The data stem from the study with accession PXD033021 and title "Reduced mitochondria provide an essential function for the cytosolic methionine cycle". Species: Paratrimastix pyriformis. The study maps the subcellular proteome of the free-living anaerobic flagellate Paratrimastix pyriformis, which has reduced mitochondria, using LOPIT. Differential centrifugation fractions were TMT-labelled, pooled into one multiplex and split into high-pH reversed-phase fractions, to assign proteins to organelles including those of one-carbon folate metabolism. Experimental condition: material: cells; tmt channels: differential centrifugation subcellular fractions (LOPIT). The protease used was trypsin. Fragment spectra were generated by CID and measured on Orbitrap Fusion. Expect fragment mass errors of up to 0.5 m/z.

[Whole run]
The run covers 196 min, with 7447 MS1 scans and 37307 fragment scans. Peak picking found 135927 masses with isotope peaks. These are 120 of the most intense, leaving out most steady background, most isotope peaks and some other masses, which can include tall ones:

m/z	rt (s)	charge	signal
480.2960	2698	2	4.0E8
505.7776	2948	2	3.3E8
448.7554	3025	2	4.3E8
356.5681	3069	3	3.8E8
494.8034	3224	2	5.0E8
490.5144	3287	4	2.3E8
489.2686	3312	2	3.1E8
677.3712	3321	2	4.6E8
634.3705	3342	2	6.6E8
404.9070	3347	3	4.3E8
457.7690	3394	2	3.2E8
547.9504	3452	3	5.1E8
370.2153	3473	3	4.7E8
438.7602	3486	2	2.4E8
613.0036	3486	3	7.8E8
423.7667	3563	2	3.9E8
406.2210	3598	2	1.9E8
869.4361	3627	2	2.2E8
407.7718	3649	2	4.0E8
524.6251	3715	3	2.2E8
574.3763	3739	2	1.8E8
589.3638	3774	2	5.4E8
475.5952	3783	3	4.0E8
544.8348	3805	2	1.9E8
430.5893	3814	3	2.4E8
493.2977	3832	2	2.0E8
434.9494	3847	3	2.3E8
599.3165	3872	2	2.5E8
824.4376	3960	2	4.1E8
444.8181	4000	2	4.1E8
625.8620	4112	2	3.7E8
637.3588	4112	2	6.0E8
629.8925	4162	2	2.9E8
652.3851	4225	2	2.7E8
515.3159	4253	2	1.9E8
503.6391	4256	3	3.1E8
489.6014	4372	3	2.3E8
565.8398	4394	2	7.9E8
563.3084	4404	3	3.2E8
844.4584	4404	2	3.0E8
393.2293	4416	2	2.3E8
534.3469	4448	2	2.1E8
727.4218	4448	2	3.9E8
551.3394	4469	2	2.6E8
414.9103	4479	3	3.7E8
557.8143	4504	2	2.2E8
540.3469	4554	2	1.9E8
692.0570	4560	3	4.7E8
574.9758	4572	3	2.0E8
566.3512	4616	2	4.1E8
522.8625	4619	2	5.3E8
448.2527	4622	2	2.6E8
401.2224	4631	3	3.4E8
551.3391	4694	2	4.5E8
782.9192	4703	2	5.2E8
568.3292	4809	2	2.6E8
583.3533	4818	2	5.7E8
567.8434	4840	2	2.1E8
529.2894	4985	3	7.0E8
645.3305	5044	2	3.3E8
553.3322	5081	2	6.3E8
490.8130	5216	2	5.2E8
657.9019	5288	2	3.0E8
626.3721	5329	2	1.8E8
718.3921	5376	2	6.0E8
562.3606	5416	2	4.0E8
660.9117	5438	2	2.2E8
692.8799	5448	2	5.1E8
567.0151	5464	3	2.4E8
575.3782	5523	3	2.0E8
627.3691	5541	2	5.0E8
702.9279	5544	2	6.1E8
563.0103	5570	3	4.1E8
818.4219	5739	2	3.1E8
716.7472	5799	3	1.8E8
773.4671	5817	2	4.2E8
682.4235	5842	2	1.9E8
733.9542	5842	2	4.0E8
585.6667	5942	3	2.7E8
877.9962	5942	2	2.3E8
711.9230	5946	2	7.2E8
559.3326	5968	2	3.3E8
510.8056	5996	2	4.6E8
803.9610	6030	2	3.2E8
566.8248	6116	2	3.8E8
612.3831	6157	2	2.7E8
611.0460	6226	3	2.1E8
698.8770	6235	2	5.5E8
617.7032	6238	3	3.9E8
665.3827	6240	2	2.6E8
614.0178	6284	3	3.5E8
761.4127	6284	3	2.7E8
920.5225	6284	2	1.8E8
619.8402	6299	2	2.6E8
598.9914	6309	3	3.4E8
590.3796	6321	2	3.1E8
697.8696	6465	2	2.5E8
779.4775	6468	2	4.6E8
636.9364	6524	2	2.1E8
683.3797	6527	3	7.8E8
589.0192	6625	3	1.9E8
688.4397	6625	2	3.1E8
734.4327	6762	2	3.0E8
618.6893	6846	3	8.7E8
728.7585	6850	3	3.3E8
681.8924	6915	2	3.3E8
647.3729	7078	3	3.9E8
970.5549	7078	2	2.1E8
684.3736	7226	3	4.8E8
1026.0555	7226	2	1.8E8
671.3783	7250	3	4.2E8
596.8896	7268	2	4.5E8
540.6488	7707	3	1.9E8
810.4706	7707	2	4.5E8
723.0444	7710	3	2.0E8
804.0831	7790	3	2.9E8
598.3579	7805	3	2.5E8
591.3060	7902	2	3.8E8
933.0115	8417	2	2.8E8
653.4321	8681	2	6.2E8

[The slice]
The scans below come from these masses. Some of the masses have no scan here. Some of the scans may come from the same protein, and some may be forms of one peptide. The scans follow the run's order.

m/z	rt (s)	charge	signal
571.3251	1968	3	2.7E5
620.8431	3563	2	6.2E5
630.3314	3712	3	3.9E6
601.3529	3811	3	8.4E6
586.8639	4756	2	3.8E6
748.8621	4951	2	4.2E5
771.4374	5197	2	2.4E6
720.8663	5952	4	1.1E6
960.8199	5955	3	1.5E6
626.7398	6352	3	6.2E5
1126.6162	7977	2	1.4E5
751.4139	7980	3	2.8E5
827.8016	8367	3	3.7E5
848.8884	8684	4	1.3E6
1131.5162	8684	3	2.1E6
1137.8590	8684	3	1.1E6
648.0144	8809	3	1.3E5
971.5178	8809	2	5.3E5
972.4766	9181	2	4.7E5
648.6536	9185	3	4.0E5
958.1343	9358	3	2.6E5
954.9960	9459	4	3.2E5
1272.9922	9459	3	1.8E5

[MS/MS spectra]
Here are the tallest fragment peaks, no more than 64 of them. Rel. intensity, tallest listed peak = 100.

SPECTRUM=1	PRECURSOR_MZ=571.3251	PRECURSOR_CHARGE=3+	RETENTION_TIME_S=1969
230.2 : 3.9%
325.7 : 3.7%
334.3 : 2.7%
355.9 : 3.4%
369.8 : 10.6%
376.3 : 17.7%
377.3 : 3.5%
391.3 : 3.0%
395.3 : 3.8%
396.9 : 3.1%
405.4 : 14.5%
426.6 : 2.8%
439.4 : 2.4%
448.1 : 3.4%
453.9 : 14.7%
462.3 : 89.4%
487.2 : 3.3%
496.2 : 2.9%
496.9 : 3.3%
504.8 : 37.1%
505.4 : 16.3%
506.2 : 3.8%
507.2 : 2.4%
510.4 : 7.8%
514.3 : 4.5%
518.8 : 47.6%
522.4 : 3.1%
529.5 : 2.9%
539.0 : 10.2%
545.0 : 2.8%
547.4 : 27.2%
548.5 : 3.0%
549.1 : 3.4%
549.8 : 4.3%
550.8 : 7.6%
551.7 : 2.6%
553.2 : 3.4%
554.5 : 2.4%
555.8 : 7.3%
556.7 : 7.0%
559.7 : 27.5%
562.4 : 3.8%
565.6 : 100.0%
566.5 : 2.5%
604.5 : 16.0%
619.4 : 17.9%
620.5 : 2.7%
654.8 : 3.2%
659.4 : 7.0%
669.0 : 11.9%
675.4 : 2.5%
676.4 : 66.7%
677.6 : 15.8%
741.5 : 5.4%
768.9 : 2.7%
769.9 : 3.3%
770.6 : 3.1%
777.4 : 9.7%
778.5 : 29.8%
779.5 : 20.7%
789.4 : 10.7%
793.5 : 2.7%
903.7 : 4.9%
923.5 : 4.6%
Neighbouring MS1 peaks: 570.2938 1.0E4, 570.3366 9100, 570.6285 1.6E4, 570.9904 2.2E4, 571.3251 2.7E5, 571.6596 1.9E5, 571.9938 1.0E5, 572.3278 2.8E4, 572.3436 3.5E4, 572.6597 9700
Possible sequences:
  (tmt)-RGHSAANIGNEK(tmt) | very strong, 99%
From: Serine/threonine-protein phosphatase (PAPYR_4344, A0ABQ8UK64)
Marked peaks: prec-H2O³⁺ = 565.6, b7²⁺ = 462.3, y4 = 676.4, b8²⁺ = 518.8, b9²⁺ = 547.4, y3 = 619.4, y1 = 376.3, y2 = 505.4, b10²⁺ = 604.5, b6²⁺ = 405.4, b11²⁺ = 669.0, y5 = 789.4, b5²⁺ = 369.8, y4-NH3 = 659.4, b7 = 923.5, b3-H2O = 562.4, y1 isotope = 377.3, y3 isotope = 620.5

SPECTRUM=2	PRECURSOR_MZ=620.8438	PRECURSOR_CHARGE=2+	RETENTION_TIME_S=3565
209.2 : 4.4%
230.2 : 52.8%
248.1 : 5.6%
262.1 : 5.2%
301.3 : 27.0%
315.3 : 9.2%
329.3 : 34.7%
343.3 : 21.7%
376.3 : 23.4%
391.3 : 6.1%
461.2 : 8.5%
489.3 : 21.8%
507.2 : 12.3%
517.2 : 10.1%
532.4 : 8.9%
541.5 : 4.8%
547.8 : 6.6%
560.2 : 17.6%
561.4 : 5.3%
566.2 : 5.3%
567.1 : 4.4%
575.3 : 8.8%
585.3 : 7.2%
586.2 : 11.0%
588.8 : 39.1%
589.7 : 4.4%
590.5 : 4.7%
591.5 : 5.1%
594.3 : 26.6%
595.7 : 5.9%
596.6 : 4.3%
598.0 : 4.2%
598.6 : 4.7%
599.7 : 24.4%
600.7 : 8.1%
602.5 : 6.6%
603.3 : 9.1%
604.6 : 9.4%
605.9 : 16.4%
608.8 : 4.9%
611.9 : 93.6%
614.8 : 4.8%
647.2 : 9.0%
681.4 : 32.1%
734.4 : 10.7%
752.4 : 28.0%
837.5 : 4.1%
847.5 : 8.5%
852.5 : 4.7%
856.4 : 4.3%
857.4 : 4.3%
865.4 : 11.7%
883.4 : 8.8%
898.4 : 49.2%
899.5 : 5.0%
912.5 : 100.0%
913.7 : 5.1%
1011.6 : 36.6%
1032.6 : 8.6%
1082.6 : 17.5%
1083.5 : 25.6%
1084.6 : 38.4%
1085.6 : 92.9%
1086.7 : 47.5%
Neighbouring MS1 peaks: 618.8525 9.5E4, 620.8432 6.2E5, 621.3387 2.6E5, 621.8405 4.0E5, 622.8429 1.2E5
Possible sequences:
  (tmt)-VC(cam)ASSMK(tmt) | very strong, 99%
From: acetyl-CoA C-acetyltransferase (PAPYR_10367, A0ABQ8U685)
Marked peaks: y6 = 912.5, prec-H2O²⁺ = 611.9, b1 = 329.3, y4 = 681.4, y5 = 752.4, a1 = 301.3, y3 = 594.3, y1 = 376.3, b2 = 489.3, b3 = 560.2, y2 = 507.2, b6 = 865.4, b5 = 734.4, a3 = 532.4, a2 = 461.2, b3 isotope = 561.4, a6 = 837.5

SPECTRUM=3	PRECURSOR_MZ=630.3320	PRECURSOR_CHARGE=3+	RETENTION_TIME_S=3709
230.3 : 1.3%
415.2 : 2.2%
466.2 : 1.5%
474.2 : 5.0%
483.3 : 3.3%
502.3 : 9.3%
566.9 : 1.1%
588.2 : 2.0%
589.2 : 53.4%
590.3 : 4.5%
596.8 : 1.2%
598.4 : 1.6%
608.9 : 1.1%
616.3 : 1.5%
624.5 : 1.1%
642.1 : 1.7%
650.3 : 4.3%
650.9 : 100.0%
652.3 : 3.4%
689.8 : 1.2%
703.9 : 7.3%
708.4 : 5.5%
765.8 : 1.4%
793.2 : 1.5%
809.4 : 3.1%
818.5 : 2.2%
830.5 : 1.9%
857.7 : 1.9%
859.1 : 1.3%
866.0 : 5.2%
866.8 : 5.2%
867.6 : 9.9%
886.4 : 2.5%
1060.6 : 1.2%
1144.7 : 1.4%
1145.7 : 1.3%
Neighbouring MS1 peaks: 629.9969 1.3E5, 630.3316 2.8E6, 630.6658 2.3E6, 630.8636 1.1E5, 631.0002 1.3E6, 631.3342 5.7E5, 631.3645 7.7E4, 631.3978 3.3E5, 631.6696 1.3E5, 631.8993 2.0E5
Possible sequences:
  (tmt)-EDDPAEYK(tmt)PNPR | very strong, 99%
From: Serine/threonine-protein phosphatase (PAPYR_4344, A0ABQ8UK64)
Marked peaks: y9²⁺ = 650.9, b3 = 589.2, y6²⁺ = 502.3, b8²⁺ = 703.9, y10²⁺ = 708.4, b2 = 474.2, b3 isotope = 590.3, y4 = 483.3, b10²⁺ = 809.4, b6 = 886.4

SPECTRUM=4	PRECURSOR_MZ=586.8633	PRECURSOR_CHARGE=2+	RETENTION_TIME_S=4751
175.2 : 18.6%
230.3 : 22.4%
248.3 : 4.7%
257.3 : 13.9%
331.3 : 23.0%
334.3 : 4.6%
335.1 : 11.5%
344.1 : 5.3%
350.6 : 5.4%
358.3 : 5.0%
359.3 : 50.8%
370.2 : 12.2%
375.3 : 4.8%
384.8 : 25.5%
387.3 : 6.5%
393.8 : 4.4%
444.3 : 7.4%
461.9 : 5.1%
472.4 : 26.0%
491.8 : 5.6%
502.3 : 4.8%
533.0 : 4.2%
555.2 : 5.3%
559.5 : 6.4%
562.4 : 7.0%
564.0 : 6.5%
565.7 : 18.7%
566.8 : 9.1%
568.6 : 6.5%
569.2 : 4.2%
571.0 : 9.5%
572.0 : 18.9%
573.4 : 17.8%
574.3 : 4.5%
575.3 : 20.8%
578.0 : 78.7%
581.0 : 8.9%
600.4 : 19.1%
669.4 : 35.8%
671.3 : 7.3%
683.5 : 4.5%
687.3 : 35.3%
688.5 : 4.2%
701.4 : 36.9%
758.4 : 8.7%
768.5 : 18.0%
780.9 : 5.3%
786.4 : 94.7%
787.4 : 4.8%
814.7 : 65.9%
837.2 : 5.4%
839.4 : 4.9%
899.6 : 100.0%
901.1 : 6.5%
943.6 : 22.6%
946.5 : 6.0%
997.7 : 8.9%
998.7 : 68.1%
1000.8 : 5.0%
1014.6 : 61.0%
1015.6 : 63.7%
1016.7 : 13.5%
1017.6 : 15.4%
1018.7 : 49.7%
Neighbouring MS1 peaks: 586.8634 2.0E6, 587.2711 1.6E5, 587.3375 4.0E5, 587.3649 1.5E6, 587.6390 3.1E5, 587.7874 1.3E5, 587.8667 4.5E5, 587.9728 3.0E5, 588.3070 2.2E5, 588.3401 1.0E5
Possible sequences:
  (tmt)-EIQSVIVR | very strong, 99%
From: beta-N-acetylhexosaminidase (PAPYR_883, A0ABQ8UT37)
Marked peaks: b6 = 899.6, b5 = 786.4, prec-H2O²⁺ = 578.0, b7 = 998.7, y7 = 814.7, b1 = 359.3, y6 = 701.4, b4-H2O = 669.4, b4 = 687.3, b2 = 472.4, a1 = 331.3, b3 = 600.4, y1 = 175.2, b5-H2O = 768.5, y5 = 573.4, y2-NH3 = 257.3, y3-NH3 = 370.2, a2 = 444.3, y3 = 387.3, b5 isotope = 787.4, y6-H2O = 683.5, y5 isotope = 574.3, b4 isotope = 688.5

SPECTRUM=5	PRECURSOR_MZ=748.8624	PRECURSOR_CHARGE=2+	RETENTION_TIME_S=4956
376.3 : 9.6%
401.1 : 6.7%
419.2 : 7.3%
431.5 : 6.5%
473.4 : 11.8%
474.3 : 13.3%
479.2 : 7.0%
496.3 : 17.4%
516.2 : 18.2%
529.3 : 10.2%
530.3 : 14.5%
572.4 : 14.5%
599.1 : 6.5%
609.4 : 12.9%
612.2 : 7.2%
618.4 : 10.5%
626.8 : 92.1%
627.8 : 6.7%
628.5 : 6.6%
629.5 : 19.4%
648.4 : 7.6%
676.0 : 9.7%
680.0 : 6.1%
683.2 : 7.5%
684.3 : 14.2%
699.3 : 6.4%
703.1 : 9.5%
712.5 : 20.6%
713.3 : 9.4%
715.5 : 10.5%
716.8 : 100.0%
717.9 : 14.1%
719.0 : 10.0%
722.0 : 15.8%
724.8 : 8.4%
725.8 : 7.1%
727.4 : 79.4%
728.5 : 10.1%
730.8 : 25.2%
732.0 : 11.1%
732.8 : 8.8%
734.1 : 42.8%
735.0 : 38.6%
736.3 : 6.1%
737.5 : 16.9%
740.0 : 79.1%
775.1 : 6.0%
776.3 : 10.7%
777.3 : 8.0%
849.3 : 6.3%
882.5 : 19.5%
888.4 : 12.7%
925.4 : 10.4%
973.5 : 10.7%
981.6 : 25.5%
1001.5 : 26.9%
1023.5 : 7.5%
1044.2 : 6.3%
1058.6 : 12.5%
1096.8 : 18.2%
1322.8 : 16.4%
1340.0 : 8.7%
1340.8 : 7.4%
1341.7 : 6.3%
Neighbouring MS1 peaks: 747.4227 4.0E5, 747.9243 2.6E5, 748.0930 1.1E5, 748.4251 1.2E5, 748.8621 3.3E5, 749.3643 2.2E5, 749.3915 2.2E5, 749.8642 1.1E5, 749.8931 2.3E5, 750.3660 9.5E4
Possible sequences:
  (ac)-SDRDVC(cam)IIGYTR | very strong, 99%
From: acetyl-CoA C-acetyltransferase (PAPYR_10367, A0ABQ8U685)
Marked peaks: y10²⁺ = 626.8, prec-H2O²⁺ = 740.0, b8 = 1001.5, y8 = 981.6, y7 = 882.5, b4 = 516.2, y4 = 496.3, y11²⁺ = 684.3, y5 = 609.4, b7 = 888.4, b9 = 1058.6, a8 = 973.5, y4-NH3 = 479.2, b3 = 401.1

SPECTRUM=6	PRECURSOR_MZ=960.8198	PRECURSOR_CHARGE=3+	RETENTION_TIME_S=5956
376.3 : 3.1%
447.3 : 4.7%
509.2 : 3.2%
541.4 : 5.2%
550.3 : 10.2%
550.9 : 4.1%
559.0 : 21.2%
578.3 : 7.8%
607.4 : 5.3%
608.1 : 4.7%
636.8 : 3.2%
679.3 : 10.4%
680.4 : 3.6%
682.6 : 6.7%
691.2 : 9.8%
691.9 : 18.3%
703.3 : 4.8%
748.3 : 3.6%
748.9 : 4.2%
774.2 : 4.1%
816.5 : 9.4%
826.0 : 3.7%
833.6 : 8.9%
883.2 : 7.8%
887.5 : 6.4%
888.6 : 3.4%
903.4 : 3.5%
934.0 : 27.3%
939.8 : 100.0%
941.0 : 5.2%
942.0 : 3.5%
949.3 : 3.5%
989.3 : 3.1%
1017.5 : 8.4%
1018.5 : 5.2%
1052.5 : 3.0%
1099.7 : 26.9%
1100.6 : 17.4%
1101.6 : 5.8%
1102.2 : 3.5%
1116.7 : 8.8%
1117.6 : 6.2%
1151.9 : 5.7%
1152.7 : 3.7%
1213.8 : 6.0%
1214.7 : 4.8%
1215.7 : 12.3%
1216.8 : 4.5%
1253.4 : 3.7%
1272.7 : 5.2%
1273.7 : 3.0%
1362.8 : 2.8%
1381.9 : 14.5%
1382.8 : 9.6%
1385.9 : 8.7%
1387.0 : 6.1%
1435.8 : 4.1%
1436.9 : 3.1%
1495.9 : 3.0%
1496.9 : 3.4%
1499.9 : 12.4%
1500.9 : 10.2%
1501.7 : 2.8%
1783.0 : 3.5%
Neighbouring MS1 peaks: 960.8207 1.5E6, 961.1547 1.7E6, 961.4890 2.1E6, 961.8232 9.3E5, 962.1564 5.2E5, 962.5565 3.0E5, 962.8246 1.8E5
Possible sequences:
  (tmt)-M(ox)YYAENVVGLNPANPDAHTMAK(tmt) | very strong, 99%
From: beta-N-acetylhexosaminidase (PAPYR_883, A0ABQ8UT37)
Marked peaks: b15²⁺ = 939.8, y8 = 1099.7, b7²⁺ = 559.0, y8 isotope = 1100.6, y11 = 1381.9, b11 = 1499.9, b8 = 1215.7, y4 = 679.3, b11 isotope = 1500.9, y14-H2O³⁺ or y8²⁺ = 550.3, y11²⁺ = 691.2, y11 isotope = 1382.8, y5 = 816.5, y14²⁺ = 833.6, b7 = 1116.7, b10 = 1385.9, b6 = 1017.5, y3 = 578.3, y11-H2O²⁺ = 682.6, y6 = 887.5, b7 isotope = 1117.6, b10 isotope = 1387.0, y9 = 1213.8, y9²⁺ = 607.4, b6 isotope = 1018.5, b9 = 1272.7, y9 isotope = 1214.7, y2 = 447.3, b8 isotope = 1216.8, y4 isotope = 680.4, b5 = 903.4, y12 isotope = 1496.9, y6 isotope = 888.6, y1 = 376.3, b9 isotope = 1273.7, y12 = 1495.9

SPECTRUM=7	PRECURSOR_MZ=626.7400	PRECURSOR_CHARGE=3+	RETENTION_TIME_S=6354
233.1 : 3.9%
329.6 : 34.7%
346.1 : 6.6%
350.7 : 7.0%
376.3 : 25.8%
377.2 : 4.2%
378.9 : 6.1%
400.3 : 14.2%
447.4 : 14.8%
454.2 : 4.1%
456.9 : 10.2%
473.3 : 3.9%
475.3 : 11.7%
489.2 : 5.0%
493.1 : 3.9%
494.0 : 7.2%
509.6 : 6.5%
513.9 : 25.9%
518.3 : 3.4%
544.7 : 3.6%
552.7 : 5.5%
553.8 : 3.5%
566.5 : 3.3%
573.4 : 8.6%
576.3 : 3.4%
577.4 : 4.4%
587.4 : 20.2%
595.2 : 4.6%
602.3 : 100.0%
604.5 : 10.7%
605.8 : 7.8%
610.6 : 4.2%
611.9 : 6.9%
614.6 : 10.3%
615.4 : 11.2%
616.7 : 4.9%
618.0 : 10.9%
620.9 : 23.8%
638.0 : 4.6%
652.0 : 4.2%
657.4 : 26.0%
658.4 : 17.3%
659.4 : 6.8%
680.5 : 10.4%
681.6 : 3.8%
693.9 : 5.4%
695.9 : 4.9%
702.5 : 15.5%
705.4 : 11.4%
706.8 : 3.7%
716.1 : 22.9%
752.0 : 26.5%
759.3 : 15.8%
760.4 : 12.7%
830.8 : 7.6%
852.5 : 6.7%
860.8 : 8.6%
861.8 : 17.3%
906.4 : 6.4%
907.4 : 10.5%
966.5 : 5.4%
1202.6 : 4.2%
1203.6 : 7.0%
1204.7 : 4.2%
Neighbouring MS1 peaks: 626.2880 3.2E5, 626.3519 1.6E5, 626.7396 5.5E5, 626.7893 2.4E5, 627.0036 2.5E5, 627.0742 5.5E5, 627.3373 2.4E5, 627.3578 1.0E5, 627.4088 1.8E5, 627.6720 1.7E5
Possible sequences:
  (tmt)-K(tmt)IVLNFTEVK(tmt) | very strong, 99%
From: Serine/threonine-protein phosphatase (PAPYR_4344, A0ABQ8UK64)
Marked peaks: b9²⁺ = 752.0, b5²⁺ = 513.9, y1 = 376.3, prec-H2O³⁺ = 620.9, b1 or b6²⁺ = 587.4, b8²⁺ = 702.5, b3²⁺ = 400.3, y2 = 475.3, y4 = 705.4, y3 = 604.5, b4²⁺ = 456.9, b2²⁺ = 350.7, y5 = 852.5, y6 = 966.5, y1 isotope = 377.2

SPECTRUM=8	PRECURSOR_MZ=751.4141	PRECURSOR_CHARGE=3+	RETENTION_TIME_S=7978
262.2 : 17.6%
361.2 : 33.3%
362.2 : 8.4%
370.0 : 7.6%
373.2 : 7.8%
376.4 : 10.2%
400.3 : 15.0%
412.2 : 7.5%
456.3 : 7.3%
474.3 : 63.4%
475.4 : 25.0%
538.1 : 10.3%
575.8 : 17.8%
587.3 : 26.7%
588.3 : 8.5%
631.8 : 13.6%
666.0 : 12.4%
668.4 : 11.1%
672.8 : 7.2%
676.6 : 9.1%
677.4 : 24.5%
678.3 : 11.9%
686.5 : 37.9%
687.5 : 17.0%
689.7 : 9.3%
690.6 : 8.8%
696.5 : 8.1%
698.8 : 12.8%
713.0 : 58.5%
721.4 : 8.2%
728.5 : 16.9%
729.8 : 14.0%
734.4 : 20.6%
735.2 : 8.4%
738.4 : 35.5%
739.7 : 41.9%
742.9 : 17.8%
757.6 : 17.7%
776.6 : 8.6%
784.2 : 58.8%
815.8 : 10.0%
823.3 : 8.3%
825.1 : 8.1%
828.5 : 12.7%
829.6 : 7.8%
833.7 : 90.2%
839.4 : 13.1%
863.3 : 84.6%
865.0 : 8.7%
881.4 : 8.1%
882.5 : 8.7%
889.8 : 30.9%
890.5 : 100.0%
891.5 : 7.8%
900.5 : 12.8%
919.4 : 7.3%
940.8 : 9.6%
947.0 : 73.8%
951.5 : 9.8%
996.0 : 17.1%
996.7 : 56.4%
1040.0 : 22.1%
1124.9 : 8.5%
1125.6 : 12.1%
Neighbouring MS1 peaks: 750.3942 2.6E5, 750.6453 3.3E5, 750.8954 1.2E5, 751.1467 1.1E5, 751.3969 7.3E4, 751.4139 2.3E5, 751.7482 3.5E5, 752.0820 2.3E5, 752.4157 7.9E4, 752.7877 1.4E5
Possible sequences:
  TGTITPGNASPIADGAAAVLLVSR | strong, 90%
From: acetyl-CoA C-acetyltransferase (PAPYR_10367, A0ABQ8U685)
Marked peaks: b19²⁺ = 833.7, y4 or b5 = 474.3, b18²⁺ = 784.2, b16²⁺ = 713.0, y6 = 686.5, y3 = 361.2, y19²⁺ or b20²⁺ = 889.8, y5 = 587.3, y7 = 757.6, y2 = 262.2, b22²⁺ = 996.0, y6 isotope = 687.5, b10 = 900.5, y8 = 828.5, y12-NH3 = 1125.6, y20²⁺ = 940.8, y9-NH3 = 882.5, y5 isotope = 588.3, y3 isotope = 362.2, y8 isotope = 829.6, b4 = 373.2

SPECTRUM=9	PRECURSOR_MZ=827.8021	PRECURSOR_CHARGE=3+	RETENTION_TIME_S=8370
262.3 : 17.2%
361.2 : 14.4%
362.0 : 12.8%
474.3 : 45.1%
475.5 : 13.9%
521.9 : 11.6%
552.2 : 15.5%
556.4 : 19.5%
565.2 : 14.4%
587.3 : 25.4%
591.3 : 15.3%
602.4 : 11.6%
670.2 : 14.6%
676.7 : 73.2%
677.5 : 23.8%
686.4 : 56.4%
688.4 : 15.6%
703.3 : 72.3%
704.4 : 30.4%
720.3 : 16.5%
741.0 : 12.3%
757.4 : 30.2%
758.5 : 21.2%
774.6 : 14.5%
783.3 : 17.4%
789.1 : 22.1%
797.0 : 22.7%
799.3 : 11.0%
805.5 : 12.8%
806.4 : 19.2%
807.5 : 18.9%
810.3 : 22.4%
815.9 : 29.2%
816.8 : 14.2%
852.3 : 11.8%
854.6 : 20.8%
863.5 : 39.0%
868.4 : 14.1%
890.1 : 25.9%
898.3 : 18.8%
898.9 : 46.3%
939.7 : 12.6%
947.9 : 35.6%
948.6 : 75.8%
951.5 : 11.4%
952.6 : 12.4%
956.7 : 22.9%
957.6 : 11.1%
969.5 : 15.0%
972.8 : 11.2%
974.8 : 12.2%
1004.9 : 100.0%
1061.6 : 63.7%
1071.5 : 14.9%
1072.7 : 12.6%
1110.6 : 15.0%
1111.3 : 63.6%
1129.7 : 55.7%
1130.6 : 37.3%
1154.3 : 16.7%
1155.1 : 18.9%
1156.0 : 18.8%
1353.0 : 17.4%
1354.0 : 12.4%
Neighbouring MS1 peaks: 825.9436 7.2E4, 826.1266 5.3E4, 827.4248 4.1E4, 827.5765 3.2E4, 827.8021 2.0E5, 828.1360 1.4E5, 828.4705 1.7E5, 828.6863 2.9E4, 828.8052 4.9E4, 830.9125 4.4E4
Relative to scan 8, this peptide measures about 229.16 Da heavier. The peaks in common include scan 8's y3, y5, y6 and y7. Moved by the same mass, divided by the ion's charge: scan 8's b4 to 602.4, b18²⁺ to 898.9, b19²⁺ to 947.9, b22²⁺ to 1110.6.
Possible sequences:
  (tmt)-TGTITPGNASPIADGAAAVLLVSR | very strong, 99%
From: acetyl-CoA C-acetyltransferase (PAPYR_10367, A0ABQ8U685)
Marked peaks: b20²⁺ = 1004.9, y14²⁺ = 676.7, b5 = 703.3, y6 = 686.4, b18²⁺ = 898.9, y4 = 474.3, b19²⁺ = 947.9, b5 isotope = 704.4, y7 = 757.4, y19²⁺ = 890.1, y5 = 587.3, b23²⁺ = 1154.3, y15²⁺ = 720.3, b22²⁺ = 1110.6, y11 = 1071.5, b12²⁺ = 670.2, y3 = 361.2, y11 isotope = 1072.7, b4 = 602.4

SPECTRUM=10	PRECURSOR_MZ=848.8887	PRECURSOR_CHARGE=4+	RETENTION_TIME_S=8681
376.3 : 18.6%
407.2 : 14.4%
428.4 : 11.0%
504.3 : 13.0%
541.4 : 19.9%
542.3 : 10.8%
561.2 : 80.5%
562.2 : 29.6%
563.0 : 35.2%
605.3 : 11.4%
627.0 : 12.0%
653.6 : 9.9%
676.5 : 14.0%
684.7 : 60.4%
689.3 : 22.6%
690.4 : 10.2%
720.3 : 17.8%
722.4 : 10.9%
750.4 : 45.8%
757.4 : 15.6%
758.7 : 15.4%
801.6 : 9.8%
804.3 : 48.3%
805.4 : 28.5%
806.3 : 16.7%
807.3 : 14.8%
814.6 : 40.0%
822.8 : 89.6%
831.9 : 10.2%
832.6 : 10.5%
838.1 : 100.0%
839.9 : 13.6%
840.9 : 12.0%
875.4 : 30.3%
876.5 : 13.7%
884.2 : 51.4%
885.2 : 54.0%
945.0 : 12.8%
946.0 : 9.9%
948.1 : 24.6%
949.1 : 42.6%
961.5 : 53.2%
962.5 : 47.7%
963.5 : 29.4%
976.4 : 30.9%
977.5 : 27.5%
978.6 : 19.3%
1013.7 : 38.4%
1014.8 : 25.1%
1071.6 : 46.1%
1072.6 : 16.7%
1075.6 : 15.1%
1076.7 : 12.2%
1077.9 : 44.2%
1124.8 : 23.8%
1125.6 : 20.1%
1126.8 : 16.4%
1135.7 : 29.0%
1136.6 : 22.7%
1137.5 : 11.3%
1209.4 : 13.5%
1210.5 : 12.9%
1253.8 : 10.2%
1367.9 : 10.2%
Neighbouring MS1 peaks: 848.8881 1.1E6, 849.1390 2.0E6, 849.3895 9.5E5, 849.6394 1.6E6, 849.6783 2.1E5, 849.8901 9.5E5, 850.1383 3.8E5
Possible sequences:
  (tmt)-VVLSEGFYQDMQAPMC(cam)TMVTADQPEC(cam)R | very strong, 99%
From: beta-N-acetylhexosaminidase (PAPYR_883, A0ABQ8UT37)
Marked peaks: y4 = 561.2, b7 = 961.5, y15²⁺ = 884.2, y6 = 804.3, b6 = 814.6, y17²⁺ = 1013.7, y8 = 976.4, y7 = 875.4, y4 isotope = 562.2, y6 isotope = 805.4, y16²⁺ = 948.1, b8 = 1124.8, y5 = 689.3, b8 isotope = 1125.6, b3 = 541.4, b5 = 757.4, y9 = 1075.6, y7 isotope = 876.5, b19²⁺ = 1209.4, y9 isotope = 1076.7, b2 = 428.4, y5 isotope = 690.4

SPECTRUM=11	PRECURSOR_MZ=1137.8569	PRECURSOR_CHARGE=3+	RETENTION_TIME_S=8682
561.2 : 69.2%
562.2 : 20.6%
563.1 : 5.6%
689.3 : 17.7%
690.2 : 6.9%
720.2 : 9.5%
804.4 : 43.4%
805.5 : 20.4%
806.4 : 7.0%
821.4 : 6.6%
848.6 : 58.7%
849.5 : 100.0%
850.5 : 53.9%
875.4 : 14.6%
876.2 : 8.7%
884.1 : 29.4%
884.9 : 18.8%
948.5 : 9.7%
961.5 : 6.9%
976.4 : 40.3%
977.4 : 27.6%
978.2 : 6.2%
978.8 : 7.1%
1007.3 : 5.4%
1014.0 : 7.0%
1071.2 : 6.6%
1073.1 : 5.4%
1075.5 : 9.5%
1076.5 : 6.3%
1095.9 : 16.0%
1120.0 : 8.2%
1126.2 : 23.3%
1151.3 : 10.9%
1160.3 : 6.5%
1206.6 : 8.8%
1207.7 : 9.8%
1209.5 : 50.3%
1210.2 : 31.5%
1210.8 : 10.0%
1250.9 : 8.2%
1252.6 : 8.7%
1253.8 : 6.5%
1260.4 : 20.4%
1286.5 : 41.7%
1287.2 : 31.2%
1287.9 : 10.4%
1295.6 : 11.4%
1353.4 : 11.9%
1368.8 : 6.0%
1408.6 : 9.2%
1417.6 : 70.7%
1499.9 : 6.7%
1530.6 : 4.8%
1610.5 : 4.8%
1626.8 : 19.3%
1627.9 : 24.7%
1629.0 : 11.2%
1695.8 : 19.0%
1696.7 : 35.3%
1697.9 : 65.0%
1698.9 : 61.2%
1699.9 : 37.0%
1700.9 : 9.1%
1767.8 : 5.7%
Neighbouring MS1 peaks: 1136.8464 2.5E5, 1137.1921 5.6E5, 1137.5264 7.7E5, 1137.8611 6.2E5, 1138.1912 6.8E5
Possible sequences:
  (tmt)-VVLSEGFYQDMQAPM(ox)C(cam)TMVTADQPEC(cam)R picked at isotope +3 | weak, 50%
  (tmt)-VVLSEGFYQDM(ox)QAPMC(cam)TMVTADQPEC(cam)R picked at isotope +3 | very weak, 25%
  (tmt)-VVLSEGFYQDMQAPMC(cam)TM(ox)VTADQPEC(cam)R picked at isotope +3 | very weak, 15%
Same sequence; the site is what is uncertain.
From: beta-N-acetylhexosaminidase (PAPYR_883, A0ABQ8UT37)
Marked peaks, taking the likeliest candidate: b13²⁺ = 849.5, y4 = 561.2, b13 = 1697.9, b13 isotope = 1698.9, y6 = 804.4, y8 = 976.4, y8 isotope = 977.4, y4 isotope = 562.2, y6 isotope = 805.5, b12 = 1626.8, y5 = 689.3, y7 = 875.4, y9 = 1075.5, y10 = 1206.6, b9 = 1252.6, y7 isotope = 876.2, y5 isotope = 690.2, b7 = 961.5, y9 isotope = 1076.5

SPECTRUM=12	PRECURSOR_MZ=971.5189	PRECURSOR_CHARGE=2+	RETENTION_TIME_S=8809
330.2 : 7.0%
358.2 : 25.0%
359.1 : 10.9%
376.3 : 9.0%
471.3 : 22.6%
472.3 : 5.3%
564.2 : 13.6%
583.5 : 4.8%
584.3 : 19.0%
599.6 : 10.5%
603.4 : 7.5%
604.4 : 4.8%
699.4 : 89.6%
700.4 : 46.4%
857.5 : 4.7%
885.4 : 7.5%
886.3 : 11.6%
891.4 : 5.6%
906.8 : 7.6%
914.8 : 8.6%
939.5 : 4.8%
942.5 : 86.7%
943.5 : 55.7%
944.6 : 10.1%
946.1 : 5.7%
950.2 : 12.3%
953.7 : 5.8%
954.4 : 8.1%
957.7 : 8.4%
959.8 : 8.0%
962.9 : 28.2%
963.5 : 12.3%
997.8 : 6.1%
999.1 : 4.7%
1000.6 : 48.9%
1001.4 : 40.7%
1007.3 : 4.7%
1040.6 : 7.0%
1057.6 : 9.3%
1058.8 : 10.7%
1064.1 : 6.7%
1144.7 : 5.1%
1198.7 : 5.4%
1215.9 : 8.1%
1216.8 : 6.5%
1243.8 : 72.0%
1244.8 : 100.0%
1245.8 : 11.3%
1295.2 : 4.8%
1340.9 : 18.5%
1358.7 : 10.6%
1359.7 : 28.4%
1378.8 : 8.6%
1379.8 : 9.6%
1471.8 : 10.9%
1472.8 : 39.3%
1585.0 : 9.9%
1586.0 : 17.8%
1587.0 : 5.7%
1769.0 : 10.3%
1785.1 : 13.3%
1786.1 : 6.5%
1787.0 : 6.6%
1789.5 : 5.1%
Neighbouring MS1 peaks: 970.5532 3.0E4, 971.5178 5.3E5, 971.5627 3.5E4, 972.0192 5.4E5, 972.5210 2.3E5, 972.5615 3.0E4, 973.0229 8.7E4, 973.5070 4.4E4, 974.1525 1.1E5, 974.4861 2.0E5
Possible sequences:
  (tmt)-QLLDWDGSAYYILR | very strong, 99%
From: beta-N-acetylhexosaminidase (PAPYR_883, A0ABQ8UT37)
Marked peaks: b4 = 699.4, y8 = 942.5, y10 = 1243.8, y8 isotope = 943.5, b6 = 1000.6, b4 isotope = 700.4, prec-H2O²⁺ = 962.9, b1 = 358.2, b2 = 471.3, b3 = 584.3, y4 = 564.2, prec-NH3²⁺ = 963.5, y12 = 1471.8, y11 = 1358.7, y13 = 1585.0, y9 or b7 = 1057.6, b10 = 1378.8, b9 = 1215.9, a1 = 330.2, b9 isotope = 1216.8, b9-NH3 = 1198.7, b2 isotope = 472.3, b8 = 1144.7, a5 = 857.5

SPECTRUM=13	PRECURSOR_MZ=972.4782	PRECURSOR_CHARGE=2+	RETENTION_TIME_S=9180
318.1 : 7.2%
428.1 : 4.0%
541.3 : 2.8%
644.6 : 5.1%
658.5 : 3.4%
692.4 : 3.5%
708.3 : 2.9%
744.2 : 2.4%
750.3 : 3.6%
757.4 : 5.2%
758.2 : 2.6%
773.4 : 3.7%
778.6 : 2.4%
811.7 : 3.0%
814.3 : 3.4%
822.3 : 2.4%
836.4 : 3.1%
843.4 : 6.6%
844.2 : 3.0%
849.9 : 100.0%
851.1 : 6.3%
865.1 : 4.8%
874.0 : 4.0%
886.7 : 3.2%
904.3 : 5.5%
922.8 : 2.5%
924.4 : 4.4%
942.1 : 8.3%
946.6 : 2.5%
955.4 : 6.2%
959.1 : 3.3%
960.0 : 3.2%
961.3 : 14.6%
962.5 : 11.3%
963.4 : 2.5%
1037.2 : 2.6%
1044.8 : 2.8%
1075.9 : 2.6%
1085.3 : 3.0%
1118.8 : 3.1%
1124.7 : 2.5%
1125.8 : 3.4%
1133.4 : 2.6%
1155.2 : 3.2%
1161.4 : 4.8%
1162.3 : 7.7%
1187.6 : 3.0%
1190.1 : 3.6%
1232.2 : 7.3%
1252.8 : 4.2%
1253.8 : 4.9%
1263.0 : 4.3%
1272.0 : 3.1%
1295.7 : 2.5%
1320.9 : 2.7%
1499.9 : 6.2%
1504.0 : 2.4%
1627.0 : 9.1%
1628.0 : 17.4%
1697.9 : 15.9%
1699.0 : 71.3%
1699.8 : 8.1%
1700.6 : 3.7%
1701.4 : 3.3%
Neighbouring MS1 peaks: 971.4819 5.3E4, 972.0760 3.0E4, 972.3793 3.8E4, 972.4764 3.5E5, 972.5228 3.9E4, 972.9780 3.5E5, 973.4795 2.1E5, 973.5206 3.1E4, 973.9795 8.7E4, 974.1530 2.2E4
Compared with scan 10, this peptide measures about 1448.58 Da lighter. Recurring here: scan 10's b3, b5, b7 and b8.
Possible sequences:
  (tmt)-VVLSEGFYQDMQAPM | strong, 90%
From: beta-N-acetylhexosaminidase (PAPYR_883, A0ABQ8UT37)
Marked peaks: b13 = 1697.9, b7 = 961.3, b12 = 1627.0, y3 = 318.1, b5 = 757.4, b9 = 1252.8, y6 = 692.4, y10 = 1187.6, b3 = 541.3, b8 = 1124.7

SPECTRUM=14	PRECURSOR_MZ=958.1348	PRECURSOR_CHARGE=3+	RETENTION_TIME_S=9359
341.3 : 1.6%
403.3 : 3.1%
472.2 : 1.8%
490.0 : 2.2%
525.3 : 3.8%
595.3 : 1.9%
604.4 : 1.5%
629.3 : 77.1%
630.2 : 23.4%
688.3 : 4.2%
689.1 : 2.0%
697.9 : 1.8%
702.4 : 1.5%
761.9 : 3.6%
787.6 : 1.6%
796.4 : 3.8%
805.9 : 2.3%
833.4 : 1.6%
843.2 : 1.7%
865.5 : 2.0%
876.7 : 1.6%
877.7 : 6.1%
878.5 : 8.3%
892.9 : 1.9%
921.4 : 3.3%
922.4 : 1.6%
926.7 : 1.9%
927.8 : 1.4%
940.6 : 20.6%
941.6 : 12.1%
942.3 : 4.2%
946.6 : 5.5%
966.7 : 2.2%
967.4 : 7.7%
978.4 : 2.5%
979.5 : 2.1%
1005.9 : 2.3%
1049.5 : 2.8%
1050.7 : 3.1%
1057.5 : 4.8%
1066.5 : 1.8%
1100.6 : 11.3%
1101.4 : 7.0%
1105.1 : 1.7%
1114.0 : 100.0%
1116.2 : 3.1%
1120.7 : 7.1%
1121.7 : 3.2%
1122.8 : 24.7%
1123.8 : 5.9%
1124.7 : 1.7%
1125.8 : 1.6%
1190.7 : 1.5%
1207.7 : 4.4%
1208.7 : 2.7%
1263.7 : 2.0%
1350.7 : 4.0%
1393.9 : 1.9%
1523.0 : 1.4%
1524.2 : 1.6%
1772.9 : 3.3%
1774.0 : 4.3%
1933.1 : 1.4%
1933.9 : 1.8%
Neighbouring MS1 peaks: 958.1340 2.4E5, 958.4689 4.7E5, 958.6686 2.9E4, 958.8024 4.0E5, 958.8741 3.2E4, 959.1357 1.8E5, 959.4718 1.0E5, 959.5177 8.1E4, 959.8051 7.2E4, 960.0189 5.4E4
Possible sequences:
  (tmt)-MINNYLAASWESYC(cam)PTIPELDR | very strong, 99%
From: Serine/threonine-protein phosphatase (PAPYR_4344, A0ABQ8UK64)
Marked peaks: y5 = 629.3, b17²⁺ = 1122.8, y5 isotope = 630.2, y8 = 940.6, y8 isotope = 941.6, y9 = 1100.6, b8 = 1120.7, y9 isotope = 1101.4, b9 = 1207.7, b13 isotope = 1774.0, y11 = 1350.7, b12-H2O²⁺ = 796.4, b11²⁺ = 761.9, b13 = 1772.9, b8 isotope = 1121.7, y3 = 403.3, b7 = 1049.5, b9 isotope = 1208.7, y10 = 1263.7, b5 = 865.5

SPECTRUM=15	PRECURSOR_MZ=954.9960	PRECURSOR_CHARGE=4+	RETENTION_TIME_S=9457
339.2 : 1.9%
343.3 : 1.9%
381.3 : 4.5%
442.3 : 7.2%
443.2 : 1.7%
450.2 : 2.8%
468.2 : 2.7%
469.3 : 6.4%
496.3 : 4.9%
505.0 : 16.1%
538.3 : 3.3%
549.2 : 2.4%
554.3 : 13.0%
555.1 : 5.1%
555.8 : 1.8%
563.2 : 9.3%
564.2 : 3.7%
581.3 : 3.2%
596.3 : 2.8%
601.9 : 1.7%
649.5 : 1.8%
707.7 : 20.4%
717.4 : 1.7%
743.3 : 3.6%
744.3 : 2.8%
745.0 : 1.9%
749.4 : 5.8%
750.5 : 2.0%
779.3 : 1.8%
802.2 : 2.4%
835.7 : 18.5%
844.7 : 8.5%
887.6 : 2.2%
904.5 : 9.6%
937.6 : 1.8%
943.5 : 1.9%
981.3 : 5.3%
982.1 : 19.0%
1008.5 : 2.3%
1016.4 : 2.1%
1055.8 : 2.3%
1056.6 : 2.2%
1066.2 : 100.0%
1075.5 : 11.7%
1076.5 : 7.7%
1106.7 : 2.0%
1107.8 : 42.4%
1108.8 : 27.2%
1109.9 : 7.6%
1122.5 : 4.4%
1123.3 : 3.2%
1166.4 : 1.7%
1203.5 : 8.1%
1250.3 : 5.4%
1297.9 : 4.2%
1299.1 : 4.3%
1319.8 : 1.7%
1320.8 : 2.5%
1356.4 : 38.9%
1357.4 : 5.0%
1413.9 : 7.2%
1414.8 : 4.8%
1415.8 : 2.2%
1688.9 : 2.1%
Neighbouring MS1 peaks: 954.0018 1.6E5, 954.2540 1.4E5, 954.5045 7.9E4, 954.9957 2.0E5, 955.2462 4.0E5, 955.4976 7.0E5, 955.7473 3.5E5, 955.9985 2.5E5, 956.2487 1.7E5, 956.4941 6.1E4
Possible sequences:
  (tmt)-IVPGPEDAVPDPASLPAPPPSVAPLQPDEEAMLDR | strong, 90%
From: Serine/threonine-protein phosphatase (PAPYR_4344, A0ABQ8UK64)
Marked peaks: b9 = 1107.8, b9 isotope = 1108.8, y12²⁺ = 707.7, y15²⁺ or b15-H2O²⁺ = 835.7, b8²⁺ = 505.0, b9²⁺ = 554.3, y9 = 1075.5, b15²⁺ = 844.7, y10 = 1203.5, y9 isotope = 1076.5, y12 = 1413.9, b2 = 442.3, y12 isotope = 1414.8, y9²⁺ = 538.3, b4 = 596.3, b8 = 1008.5, b1 = 343.3, b7 = 937.6, b11 = 1319.8, b2 isotope = 443.2

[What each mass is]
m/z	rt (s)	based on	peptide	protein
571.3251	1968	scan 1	(tmt)-RGHSAANIGNEK(tmt)	Serine/threonine-protein phosphatase (A0ABQ8UK64)
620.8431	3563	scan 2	(tmt)-VC(cam)ASSMK(tmt)	acetyl-CoA C-acetyltransferase (A0ABQ8U685)
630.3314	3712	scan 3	(tmt)-EDDPAEYK(tmt)PNPR	Serine/threonine-protein phosphatase (A0ABQ8UK64)
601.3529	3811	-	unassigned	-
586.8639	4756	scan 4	(tmt)-EIQSVIVR	beta-N-acetylhexosaminidase (A0ABQ8UT37)
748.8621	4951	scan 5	(ac)-SDRDVC(cam)IIGYTR	acetyl-CoA C-acetyltransferase (A0ABQ8U685)
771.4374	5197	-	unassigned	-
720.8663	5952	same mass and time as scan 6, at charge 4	(tmt)-M(ox)YYAENVVGLNPANPDAHTMAK(tmt)	beta-N-acetylhexosaminidase (A0ABQ8UT37)
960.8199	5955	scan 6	(tmt)-M(ox)YYAENVVGLNPANPDAHTMAK(tmt)	beta-N-acetylhexosaminidase (A0ABQ8UT37)
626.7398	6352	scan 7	(tmt)-K(tmt)IVLNFTEVK(tmt)	Serine/threonine-protein phosphatase (A0ABQ8UK64)
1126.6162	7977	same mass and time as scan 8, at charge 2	TGTITPGNASPIADGAAAVLLVSR	acetyl-CoA C-acetyltransferase (A0ABQ8U685)
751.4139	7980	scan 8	TGTITPGNASPIADGAAAVLLVSR	acetyl-CoA C-acetyltransferase (A0ABQ8U685)
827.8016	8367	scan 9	(tmt)-TGTITPGNASPIADGAAAVLLVSR	acetyl-CoA C-acetyltransferase (A0ABQ8U685)
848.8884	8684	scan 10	(tmt)-VVLSEGFYQDMQAPMC(cam)TMVTADQPEC(cam)R	beta-N-acetylhexosaminidase (A0ABQ8UT37)
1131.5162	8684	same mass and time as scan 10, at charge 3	(tmt)-VVLSEGFYQDMQAPMC(cam)TMVTADQPEC(cam)R	beta-N-acetylhexosaminidase (A0ABQ8UT37)
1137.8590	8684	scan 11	(tmt)-VVLSEGFYQDMQAPM(ox)C(cam)TMVTADQPEC(cam)R picked at isotope +3 (site uncertain)	beta-N-acetylhexosaminidase (A0ABQ8UT37)
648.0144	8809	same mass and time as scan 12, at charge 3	(tmt)-QLLDWDGSAYYILR	beta-N-acetylhexosaminidase (A0ABQ8UT37)
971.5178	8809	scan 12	(tmt)-QLLDWDGSAYYILR	beta-N-acetylhexosaminidase (A0ABQ8UT37)
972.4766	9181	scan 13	(tmt)-VVLSEGFYQDMQAPM	beta-N-acetylhexosaminidase (A0ABQ8UT37)
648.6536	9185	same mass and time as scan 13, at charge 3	(tmt)-VVLSEGFYQDMQAPM	beta-N-acetylhexosaminidase (A0ABQ8UT37)
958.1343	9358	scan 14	(tmt)-MINNYLAASWESYC(cam)PTIPELDR	Serine/threonine-protein phosphatase (A0ABQ8UK64)
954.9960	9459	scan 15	(tmt)-IVPGPEDAVPDPASLPAPPPSVAPLQPDEEAMLDR	Serine/threonine-protein phosphatase (A0ABQ8UK64)
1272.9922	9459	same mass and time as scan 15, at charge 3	(tmt)-IVPGPEDAVPDPASLPAPPPSVAPLQPDEEAMLDR	Serine/threonine-protein phosphatase (A0ABQ8UK64)

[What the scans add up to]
- Scans 1, 3, 7, 14 and 15: 5 peptides of Serine/threonine-protein phosphatase (PAPYR_4344, A0ABQ8UK64). These scans cover residues 138-147, 271-282, 549-605 and 788-799 of its 1091 residues.
- Scans 2, 5, 8 and 9: 3 peptides of acetyl-CoA C-acetyltransferase (PAPYR_10367, A0ABQ8U685). These scans cover residues 2-13, 89-95 and 239-262 of its 393 residues.
- Scans 4, 6, 10, 11, 12 and 13: 5 peptides of beta-N-acetylhexosaminidase (PAPYR_883, A0ABQ8UT37). These scans cover residues 453-466, 639-660, 710-717 and 787-813 of its 1038 residues.